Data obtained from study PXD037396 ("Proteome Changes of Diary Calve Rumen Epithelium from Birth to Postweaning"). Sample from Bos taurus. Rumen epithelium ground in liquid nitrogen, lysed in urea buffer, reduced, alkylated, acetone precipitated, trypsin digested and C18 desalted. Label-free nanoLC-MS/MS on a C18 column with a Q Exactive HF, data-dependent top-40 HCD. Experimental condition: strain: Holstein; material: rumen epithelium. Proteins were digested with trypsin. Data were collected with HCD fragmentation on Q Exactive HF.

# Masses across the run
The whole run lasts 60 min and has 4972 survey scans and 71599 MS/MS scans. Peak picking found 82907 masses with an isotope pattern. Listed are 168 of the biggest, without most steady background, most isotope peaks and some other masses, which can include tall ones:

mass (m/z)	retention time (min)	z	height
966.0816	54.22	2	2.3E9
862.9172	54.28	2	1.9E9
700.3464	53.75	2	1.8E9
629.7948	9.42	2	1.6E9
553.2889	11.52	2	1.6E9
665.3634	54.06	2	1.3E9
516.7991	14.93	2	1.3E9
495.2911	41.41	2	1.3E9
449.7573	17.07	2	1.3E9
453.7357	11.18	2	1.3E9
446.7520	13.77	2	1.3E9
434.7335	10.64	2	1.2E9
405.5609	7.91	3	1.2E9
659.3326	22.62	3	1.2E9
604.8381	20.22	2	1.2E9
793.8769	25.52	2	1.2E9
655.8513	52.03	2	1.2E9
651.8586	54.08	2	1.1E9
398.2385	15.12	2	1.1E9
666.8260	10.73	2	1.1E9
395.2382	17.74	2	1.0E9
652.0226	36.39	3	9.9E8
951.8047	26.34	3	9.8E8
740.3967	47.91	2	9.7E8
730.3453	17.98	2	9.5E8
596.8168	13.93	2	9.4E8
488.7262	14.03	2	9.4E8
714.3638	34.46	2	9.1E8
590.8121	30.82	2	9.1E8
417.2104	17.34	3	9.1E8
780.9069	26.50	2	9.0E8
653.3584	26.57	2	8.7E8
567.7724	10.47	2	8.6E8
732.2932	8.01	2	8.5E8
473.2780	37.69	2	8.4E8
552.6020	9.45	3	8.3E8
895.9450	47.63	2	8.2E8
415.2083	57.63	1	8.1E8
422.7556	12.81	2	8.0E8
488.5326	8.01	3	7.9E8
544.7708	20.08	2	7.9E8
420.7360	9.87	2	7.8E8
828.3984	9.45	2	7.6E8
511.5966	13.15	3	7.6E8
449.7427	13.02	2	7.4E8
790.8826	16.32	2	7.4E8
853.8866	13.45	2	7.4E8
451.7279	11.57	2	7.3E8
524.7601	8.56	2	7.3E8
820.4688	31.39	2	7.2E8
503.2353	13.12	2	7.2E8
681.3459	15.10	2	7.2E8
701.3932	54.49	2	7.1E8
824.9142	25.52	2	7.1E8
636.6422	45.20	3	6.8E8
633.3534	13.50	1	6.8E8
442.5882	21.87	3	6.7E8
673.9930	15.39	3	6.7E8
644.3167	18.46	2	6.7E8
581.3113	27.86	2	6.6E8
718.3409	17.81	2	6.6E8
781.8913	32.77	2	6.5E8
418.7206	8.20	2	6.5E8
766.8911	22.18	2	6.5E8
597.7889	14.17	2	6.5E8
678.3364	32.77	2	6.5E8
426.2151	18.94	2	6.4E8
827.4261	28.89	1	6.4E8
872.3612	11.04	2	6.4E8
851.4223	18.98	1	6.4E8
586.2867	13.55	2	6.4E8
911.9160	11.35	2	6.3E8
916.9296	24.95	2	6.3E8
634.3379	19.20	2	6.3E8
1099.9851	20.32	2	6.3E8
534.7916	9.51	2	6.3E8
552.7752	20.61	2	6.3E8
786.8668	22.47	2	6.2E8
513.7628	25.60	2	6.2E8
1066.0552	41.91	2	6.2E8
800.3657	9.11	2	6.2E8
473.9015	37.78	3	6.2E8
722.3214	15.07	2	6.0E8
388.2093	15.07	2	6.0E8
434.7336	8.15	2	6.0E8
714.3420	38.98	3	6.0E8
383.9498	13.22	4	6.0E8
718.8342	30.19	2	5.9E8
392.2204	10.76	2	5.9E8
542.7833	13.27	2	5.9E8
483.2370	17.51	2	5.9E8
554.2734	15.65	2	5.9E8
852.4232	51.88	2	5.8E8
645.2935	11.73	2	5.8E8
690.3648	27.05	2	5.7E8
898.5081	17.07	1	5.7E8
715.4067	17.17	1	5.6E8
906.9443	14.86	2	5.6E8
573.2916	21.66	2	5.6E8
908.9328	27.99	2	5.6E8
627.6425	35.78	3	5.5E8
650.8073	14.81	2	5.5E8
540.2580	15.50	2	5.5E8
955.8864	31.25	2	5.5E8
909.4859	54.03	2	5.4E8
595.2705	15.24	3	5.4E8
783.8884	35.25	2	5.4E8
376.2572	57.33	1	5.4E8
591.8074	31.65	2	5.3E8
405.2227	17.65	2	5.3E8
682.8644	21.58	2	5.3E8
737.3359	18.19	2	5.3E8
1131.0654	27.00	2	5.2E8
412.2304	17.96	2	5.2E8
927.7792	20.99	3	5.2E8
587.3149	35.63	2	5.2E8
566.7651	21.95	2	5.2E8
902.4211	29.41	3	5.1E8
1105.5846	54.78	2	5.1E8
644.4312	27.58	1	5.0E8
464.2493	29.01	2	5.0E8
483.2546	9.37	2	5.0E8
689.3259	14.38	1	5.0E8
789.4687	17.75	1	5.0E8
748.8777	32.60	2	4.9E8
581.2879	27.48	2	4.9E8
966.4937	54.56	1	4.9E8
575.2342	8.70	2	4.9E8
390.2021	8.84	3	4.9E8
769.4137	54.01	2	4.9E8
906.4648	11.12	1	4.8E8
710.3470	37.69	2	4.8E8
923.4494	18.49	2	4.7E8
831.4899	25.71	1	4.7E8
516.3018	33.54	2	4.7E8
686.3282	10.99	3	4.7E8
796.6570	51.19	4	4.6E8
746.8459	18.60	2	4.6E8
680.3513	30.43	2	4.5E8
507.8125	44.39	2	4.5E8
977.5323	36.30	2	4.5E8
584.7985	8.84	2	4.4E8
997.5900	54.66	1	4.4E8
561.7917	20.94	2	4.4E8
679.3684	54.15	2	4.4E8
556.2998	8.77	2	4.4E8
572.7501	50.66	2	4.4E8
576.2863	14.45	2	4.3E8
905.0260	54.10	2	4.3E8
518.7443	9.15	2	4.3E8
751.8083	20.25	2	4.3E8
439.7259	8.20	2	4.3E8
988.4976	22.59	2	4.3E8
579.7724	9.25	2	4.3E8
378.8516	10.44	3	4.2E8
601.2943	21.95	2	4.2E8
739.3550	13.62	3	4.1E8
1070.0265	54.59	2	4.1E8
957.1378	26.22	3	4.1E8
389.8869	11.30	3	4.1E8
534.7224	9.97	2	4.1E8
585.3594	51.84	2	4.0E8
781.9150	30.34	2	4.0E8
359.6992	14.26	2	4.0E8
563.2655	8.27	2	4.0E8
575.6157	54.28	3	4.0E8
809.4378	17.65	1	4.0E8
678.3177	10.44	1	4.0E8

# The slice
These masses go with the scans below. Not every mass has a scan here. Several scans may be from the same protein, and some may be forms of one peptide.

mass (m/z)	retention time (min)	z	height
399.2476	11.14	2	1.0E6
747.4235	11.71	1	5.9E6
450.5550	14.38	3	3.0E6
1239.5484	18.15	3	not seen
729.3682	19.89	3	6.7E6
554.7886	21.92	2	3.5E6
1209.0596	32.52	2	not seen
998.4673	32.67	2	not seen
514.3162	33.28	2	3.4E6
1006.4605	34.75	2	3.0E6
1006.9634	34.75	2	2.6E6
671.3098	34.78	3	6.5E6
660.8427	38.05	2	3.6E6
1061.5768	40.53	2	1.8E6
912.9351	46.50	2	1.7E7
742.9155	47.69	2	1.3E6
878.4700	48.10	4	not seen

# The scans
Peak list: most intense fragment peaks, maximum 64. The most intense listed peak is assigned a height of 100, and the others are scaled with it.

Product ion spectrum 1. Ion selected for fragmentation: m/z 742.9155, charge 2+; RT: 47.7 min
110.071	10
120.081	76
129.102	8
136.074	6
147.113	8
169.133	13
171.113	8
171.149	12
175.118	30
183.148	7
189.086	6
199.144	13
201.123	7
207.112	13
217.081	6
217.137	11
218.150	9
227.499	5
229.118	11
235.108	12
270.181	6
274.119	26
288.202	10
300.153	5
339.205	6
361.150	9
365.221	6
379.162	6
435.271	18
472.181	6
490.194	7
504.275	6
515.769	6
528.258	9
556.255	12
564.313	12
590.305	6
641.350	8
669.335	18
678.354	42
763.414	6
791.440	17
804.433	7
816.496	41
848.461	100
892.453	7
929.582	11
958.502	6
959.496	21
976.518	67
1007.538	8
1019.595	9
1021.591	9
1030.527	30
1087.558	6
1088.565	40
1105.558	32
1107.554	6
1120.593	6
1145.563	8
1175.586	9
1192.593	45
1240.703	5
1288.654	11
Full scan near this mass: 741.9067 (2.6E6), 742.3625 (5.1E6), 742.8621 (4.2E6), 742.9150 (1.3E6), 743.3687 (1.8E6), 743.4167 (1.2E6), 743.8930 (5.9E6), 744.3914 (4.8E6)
Peak identities:
ion	m/z
immonium F	120.081
y7	816.496
b6	669.335
b5	556.255
a2	217.137
y8	929.582
immonium H	110.071
a5	528.258
y2	218.150
b9	1007.538
y1	147.113
y1-H2O	129.102
y2-NH3	201.123
b9++	504.275
int PIQ	339.205
y3	365.221
y11	1240.703
ID: LMSSHLPIQLFAK
Est. probability: 99%
Another precursor seems to contribute: GSFSEQGINEFLR (2+), giving y1 175.118, y2 288.202, b4 379.162, y3 435.271, y4 564.313, y5 678.354, y6 791.440, y7 848.461, y8 976.518, y9 1105.558, y10 1192.593

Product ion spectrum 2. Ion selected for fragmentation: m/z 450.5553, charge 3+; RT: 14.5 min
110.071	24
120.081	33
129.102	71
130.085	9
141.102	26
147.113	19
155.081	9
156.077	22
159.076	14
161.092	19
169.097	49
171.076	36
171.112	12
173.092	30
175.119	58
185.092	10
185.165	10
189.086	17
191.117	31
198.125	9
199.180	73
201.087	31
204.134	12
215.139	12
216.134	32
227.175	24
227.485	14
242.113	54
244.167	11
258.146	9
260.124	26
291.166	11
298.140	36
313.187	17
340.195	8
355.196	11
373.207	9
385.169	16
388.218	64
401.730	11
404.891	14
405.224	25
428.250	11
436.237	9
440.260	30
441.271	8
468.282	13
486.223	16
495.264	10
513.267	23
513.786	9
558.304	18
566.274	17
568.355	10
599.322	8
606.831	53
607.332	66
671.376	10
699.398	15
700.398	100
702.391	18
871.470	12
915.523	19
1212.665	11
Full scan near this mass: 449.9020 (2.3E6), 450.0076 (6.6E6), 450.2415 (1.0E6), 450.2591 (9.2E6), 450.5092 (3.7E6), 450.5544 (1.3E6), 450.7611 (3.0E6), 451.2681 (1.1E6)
Peak identities:
ion	m/z
y1	175.119
immonium F	120.081
a2	191.117
y4	440.260
y10++	566.274
y8	871.470
y5	568.355
y8++	436.237
ID: AFMEDSTKPAPR
Est. probability: 90%
Another precursor seems to contribute: LLTSAVPAESKPSKPSGK (4+), giving y1 147.113, y2 204.134, b2 227.175, y3 291.166, y4 388.218, y7 700.398, y9 915.523

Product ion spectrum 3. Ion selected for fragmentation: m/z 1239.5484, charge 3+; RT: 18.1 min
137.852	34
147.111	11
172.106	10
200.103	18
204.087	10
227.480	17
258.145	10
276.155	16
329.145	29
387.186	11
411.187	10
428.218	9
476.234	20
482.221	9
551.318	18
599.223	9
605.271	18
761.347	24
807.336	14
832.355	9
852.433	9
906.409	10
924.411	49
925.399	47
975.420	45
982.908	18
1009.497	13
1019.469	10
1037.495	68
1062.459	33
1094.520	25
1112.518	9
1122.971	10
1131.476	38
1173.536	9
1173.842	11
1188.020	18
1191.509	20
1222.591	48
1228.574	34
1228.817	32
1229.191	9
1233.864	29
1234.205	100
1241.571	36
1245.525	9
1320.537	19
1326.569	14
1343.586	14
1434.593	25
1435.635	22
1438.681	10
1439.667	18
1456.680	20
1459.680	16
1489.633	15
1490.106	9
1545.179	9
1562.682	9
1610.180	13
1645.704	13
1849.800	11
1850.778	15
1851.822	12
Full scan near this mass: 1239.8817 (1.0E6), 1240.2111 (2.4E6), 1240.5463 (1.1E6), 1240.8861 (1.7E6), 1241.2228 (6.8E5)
Peak identities:
ion	m/z
parent-NH3+++ isotope	1234.205
y17++	925.399
y9	975.420
b11	1228.574
y10	1062.459
parent-NH3+++	1233.864
b3	329.145
y13	1434.593
y11	1191.509
y4	476.234
b13	1456.680
y12	1320.537
b2	200.103
y5	605.271
b13-NH3	1439.667
y2	276.155
b12-NH3	1326.569
y7	807.336
b12	1343.586
y15-H2O	1645.704
y17	1849.800
y1	147.111
y3-H2O	387.186
a2	172.106
y2-H2O	258.145
b4-NH3	411.187
b13-H2O	1438.681
y14	1562.682
b5-NH3	482.221
b4	428.218
y15++	832.355
ID: QAEVANQETKEDLPAENGETKNEESPASDEAEEK
Est. probability: 99%

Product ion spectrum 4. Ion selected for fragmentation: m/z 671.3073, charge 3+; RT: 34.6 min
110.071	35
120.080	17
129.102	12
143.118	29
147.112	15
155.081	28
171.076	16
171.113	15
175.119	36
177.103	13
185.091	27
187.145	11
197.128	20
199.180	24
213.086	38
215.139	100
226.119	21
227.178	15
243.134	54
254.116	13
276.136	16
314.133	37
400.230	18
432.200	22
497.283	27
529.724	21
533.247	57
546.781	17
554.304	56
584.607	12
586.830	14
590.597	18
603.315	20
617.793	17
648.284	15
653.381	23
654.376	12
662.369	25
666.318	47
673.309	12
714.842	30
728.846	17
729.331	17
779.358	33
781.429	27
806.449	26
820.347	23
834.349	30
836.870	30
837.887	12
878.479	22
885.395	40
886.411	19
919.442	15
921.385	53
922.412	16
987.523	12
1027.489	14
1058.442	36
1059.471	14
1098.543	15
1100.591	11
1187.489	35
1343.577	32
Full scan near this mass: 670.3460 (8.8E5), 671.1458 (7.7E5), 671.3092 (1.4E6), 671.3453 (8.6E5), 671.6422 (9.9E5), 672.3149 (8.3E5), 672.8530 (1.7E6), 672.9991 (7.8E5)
Peak identities:
ion	m/z
a2	215.139
y4	533.247
b2	243.134
y7	921.385
y15++	885.395
int PD	213.086
int PDT	314.133
y1	175.119
y8	1058.442
y9	1187.489
immonium H	110.071
y13++	779.358
y11	1343.577
y6	834.349
y14++	836.870
int LG-CO	143.118
int PD-CO	185.091
y3	432.200
y8++	529.724
y15+++	590.597
int LG	171.113
ID: IEPDTLGVEHSWDTPC[+57.0215]R
Est. probability: 99%

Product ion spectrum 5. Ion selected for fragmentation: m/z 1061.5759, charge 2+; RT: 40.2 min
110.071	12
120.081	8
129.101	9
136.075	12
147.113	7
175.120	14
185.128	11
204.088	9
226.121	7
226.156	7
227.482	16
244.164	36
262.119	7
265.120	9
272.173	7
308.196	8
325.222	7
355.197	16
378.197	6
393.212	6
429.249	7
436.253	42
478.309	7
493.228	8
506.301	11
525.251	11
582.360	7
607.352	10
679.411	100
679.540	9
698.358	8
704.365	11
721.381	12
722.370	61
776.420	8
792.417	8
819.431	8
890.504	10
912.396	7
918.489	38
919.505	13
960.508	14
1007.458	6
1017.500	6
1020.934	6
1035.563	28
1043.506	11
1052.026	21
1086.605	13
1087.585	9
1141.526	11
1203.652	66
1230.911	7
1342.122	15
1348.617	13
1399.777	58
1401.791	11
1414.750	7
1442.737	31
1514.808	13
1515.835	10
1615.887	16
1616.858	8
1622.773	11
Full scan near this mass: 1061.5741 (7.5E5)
Peak identities:
ion	m/z
y6	679.411
y11	1203.652
b6	722.370
y13	1399.777
int PPLQ	436.253
b8	918.489
y2	244.164
b13	1442.737
y9	1035.563
y3-NH3	355.197
y14	1514.808
immonium Y	136.075
b4	506.301
int PAPC[+57.0215]V	525.251
b6-H2O	704.365
b5	607.352
int TY	265.120
y1-H2O	129.101
int YITD	493.228
int PPL	308.196
b7	819.431
y1	147.113
y5	582.360
y2-H2O	226.156
b3	393.212
ID: KTYITDPVPAPC[+57.0215]VPPLQPK via the M+1 peak
Est. probability: 99%

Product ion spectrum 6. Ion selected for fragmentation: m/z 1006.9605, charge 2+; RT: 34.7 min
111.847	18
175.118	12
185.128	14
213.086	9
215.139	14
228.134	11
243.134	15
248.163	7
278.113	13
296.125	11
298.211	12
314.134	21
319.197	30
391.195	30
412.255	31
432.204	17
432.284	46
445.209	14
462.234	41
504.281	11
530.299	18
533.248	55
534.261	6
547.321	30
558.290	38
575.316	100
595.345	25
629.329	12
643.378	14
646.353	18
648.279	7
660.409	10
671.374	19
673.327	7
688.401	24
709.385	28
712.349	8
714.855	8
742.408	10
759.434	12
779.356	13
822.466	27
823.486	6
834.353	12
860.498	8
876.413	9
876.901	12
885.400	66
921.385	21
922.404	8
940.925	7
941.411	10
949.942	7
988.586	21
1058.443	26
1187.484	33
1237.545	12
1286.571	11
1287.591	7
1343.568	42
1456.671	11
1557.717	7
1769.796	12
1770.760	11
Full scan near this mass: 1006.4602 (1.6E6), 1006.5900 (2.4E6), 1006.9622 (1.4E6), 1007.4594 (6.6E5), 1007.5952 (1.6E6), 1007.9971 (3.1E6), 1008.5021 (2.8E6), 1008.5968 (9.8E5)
Peak identities:
ion	m/z
y15++	885.400
y4	533.248
y11	1343.568
y9	1187.484
y8	1058.443
y7	921.385
int PDT	314.134
y3	432.204
b2	243.134
a2	215.139
y13++	779.356
y15	1769.796
y15-NH3++	876.901
y1	175.118
y6	834.353
y12	1456.671
y10	1286.571
int PDT-H2O	296.125
y16-NH3++	941.411
y13	1557.717
y5	648.279
y16-H2O++	940.925
ID: IEPDTLGVEHSWDTPC[+57.0215]R via the M+1 peak
Est. probability: 99%

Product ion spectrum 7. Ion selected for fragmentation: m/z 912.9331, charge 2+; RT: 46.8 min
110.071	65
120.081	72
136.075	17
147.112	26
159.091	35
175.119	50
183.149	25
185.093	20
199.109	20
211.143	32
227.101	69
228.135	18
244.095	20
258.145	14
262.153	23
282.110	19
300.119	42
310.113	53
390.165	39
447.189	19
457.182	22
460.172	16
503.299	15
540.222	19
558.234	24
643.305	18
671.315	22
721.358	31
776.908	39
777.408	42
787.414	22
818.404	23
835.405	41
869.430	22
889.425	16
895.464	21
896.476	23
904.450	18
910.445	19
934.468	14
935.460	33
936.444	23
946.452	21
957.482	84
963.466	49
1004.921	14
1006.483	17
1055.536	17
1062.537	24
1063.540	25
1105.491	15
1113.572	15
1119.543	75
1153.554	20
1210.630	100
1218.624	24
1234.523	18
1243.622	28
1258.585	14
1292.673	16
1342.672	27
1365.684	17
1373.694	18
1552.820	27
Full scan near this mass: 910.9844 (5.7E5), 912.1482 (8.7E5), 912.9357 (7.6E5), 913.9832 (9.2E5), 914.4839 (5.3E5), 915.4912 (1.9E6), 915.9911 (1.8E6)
Peak identities:
ion	m/z
immonium F	120.081
immonium H	110.071
b3	310.113
y8	935.460
y1	147.112
b5	558.234
b4	457.182
b6	671.315
y10	1153.554
b5-H2O	540.222
y9	1006.483
b8	889.425
y2-H2O	258.145
ID: DGHFTLFAPTNEAFEK via the M+1 peak
Est. probability: 90%
Another precursor seems to contribute: GGYHYYHNLETQEGGWDEPSDFVQNSMQLSR (4+), giving y1 175.119, y2 262.153, y7 835.405, y8 963.466, y9 1062.537, b9 1105.491, b10 1234.523

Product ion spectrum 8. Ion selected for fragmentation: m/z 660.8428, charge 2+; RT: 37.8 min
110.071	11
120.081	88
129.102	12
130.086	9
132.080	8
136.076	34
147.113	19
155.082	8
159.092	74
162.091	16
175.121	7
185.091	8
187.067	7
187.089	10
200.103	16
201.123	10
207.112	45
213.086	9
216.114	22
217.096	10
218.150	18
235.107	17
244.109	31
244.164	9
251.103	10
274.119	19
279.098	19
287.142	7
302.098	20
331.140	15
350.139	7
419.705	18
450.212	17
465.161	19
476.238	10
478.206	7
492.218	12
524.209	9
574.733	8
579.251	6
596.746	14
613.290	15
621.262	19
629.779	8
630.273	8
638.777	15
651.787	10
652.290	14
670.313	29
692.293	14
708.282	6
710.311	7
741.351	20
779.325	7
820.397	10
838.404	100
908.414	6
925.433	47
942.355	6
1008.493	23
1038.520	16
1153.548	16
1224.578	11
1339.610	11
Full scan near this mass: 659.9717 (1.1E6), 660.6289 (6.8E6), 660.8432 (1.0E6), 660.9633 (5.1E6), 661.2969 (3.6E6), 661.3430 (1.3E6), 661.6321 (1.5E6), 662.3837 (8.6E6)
Peak identities: none made
ID: no peptide assigned

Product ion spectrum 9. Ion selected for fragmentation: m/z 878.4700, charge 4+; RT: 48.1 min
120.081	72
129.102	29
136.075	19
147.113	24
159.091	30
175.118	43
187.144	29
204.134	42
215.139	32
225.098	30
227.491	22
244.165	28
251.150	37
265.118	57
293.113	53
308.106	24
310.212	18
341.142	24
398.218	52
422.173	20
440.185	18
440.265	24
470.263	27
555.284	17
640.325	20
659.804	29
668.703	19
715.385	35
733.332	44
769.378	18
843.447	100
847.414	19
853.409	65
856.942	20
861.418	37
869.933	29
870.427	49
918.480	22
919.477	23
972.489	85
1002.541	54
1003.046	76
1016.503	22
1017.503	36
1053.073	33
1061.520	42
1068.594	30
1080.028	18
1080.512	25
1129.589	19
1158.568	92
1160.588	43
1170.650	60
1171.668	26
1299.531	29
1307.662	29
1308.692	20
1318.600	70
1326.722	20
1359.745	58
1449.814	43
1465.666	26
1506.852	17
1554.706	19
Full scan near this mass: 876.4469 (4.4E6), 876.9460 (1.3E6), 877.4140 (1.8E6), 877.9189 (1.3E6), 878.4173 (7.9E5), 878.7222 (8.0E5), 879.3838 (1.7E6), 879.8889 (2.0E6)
Peak identities:
ion	m/z
y17++ isotope	1003.046
immonium F	120.081
y17++	1002.541
b11	1160.588
y12	1449.814
b10	1061.520
y18++	1053.073
b2	215.139
immonium W	159.091
b12	1307.662
y1-H2O	129.102
a2	187.144
y2	244.165
y4	470.263
y1	147.113
y17+++	668.703
b21++	1129.589
b3-H2O	310.212
ID: TILPHDPTADVFVTPAEEKPVEIQWVKPEPK
Est. probability: 90%

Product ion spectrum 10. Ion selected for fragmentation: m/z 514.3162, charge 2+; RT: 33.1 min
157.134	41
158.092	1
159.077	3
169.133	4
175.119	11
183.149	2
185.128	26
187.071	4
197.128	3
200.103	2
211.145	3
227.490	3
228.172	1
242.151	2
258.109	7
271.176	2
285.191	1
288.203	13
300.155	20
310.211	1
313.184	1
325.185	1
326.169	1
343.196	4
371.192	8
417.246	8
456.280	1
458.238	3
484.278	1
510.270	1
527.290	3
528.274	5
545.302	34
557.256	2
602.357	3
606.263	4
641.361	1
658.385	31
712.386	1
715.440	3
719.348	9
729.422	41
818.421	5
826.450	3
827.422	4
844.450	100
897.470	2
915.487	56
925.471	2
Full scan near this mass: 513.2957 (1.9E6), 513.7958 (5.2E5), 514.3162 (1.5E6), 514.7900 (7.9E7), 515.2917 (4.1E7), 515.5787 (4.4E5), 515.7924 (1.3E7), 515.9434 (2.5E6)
Peak identities:
ion	m/z
y2	288.203
y1	175.119
y6	715.440
b2	242.151
y2-NH3	271.176
b6	641.361
b3	313.184
a3	285.191
y1-NH3	158.092
y4-NH3	484.278
ID: LQATLNVLR
Est. probability: 50%
Other contenders: ERELIVLR (confidence 20%)
The evidence is split between these peptides.

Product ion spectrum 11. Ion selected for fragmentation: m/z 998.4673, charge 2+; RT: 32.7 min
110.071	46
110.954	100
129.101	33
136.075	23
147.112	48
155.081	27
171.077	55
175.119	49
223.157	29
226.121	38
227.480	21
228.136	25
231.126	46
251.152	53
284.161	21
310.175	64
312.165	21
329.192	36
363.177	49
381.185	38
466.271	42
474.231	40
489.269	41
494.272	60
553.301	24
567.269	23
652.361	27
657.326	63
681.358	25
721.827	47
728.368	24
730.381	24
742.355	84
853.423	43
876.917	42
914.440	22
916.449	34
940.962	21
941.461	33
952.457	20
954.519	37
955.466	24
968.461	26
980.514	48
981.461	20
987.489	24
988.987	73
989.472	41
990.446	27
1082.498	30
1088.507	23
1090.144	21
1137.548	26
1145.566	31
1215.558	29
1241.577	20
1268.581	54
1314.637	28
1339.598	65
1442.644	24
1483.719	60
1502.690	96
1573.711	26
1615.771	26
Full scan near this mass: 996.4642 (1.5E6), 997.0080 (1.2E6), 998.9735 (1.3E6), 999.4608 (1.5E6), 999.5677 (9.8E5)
Peak identities:
ion	m/z
y12	1502.690
y11	1339.598
y2	310.175
b5	657.326
b4	494.272
y10	1268.581
int HL	251.152
b3-H2O	363.177
y1	147.112
b12++	721.827
immonium H	110.071
y7	853.423
y14++	876.917
parent-H2O++	989.472
b2-H2O	226.121
b3	381.185
y1-H2O	129.101
y15++ isotope	941.461
y9	1082.498
int HL-CO	223.157
y13	1615.771
y8	968.461
b13	1573.711
b6	728.368
b12	1442.644
immonium Y	136.075
b7	914.440
y15++	940.962
ID: DKHLYAWNDGNQMIYK
Est. probability: 99%

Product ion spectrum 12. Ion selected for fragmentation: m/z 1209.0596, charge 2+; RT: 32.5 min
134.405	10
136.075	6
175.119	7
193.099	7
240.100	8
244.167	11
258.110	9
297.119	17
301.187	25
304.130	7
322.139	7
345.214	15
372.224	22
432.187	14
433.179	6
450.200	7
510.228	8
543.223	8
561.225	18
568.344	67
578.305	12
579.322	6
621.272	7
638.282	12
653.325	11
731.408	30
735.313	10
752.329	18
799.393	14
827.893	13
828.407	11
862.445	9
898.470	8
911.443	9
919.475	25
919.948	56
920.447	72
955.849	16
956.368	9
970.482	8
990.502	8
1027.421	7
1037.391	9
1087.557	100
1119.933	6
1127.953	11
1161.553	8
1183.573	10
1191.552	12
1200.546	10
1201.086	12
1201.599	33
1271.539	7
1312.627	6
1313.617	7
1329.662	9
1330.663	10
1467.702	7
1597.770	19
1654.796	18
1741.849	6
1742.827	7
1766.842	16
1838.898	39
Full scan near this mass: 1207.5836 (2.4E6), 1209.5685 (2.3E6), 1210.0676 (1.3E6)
Peak identities:
ion	m/z
y11	1087.557
y19++ isotope	920.447
y6	568.344
y19++	919.948
y19	1838.898
y12	1201.599
y7	731.408
y9	919.475
y3	301.187
y4	372.224
y16	1597.770
b5-H2O	561.225
y17	1654.796
b3-H2O	297.119
y16++	799.393
y17++	827.893
y2	244.167
y13 isotope	1330.663
parent-NH3++	1200.546
y13	1329.662
b2	258.110
y8	862.445
y19-NH3++	911.443
int PSGPGN	510.228
y20++	970.482
b2-H2O	240.100
y10	990.502
int GYT-H2O	304.130
int GYT	322.139
int QGYT	450.200
y18	1741.849
immonium Y	136.075
y13-NH3	1312.627
ID: EQGYTPSGPGNQNPAGMYPVAGPK
Est. probability: 99%

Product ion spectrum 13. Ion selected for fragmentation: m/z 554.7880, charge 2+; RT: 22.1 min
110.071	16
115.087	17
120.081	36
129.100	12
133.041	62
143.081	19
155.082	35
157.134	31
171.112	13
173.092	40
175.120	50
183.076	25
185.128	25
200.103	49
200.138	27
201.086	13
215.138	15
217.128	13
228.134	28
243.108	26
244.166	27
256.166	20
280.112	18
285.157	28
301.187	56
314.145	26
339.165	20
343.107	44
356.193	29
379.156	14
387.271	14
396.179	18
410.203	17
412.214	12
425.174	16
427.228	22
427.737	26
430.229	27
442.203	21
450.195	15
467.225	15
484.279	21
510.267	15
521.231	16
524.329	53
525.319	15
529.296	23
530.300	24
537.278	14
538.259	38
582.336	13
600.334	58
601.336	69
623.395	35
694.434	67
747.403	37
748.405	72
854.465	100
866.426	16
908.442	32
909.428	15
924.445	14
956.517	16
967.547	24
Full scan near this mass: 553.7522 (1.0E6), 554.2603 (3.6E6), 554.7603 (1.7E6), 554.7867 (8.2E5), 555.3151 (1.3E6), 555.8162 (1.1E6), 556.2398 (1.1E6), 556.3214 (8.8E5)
Peak identities: none made
ID: unknown

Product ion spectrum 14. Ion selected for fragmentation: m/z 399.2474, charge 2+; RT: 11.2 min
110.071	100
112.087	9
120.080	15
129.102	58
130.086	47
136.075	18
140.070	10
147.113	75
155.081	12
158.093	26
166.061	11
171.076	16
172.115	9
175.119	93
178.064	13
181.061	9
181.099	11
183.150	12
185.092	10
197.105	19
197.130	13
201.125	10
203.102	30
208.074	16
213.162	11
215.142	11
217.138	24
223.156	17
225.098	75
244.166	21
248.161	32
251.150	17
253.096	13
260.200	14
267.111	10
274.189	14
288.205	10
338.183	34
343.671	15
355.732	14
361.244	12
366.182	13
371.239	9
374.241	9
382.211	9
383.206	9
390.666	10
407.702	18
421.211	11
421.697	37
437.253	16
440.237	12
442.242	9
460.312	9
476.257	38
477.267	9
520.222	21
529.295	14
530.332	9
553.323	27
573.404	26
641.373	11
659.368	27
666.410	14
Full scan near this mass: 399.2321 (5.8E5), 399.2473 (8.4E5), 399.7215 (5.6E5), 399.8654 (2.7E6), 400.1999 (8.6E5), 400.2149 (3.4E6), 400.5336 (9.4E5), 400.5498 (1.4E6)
Peak identities:
ion	m/z
immonium H	110.071
b2	225.098
y1	147.113
y1-H2O	129.102
y1-NH3	130.086
b3	338.183
y2	248.161
a2	197.105
b4	437.253
y6++	355.732
y3	361.244
y4	460.312
ID: SHLVLTK
Est. probability: 99%

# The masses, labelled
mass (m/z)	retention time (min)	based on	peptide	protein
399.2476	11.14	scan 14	SHLVLTK	OLFML1
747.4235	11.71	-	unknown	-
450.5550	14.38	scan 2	AFMEDSTKPAPR	OLFML1
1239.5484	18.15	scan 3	QAEVANQETKEDLPAENGETKNEESPASDEAEEK	HMGN1
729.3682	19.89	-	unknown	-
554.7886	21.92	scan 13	unknown	-
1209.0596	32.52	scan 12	EQGYTPSGPGNQNPAGMYPVAGPK	LPP
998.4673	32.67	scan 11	DKHLYAWNDGNQMIYK	OLFML1
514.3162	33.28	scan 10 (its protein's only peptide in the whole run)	LQATLNVLR (only a guess)	JAKMIP1, if the peptide is right (rests on one peptide)
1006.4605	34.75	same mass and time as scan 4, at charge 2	IEPDTLGVEHSWDTPC[+57.0215]R	OLFML1
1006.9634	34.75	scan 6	IEPDTLGVEHSWDTPC[+57.0215]R via the M+1 peak	OLFML1
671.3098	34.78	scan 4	IEPDTLGVEHSWDTPC[+57.0215]R	OLFML1
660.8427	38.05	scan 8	unknown	-
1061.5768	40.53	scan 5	KTYITDPVPAPC[+57.0215]VPPLQPK via the M+1 peak	LPP
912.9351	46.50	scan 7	DGHFTLFAPTNEAFEK via the M+1 peak	POSTN
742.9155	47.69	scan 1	LMSSHLPIQLFAK	SULT2B1
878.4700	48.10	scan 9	TILPHDPTADVFVTPAEEKPVEIQWVKPEPK	BRIX1

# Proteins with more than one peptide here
- Scans 2, 4, 6, 11 and 14: 4 peptides of Olfactomedin like 1 (OLFML1, F1N583). These scans cover residues 194-205, 290-313 and 377-392 of its 402 residues.
- Scans 5 and 12: 2 peptides of LIM domain containing preferred translocation partner in lipoma (LPP, E1BMD6). These scans cover residues 331-373 of its 614 residues.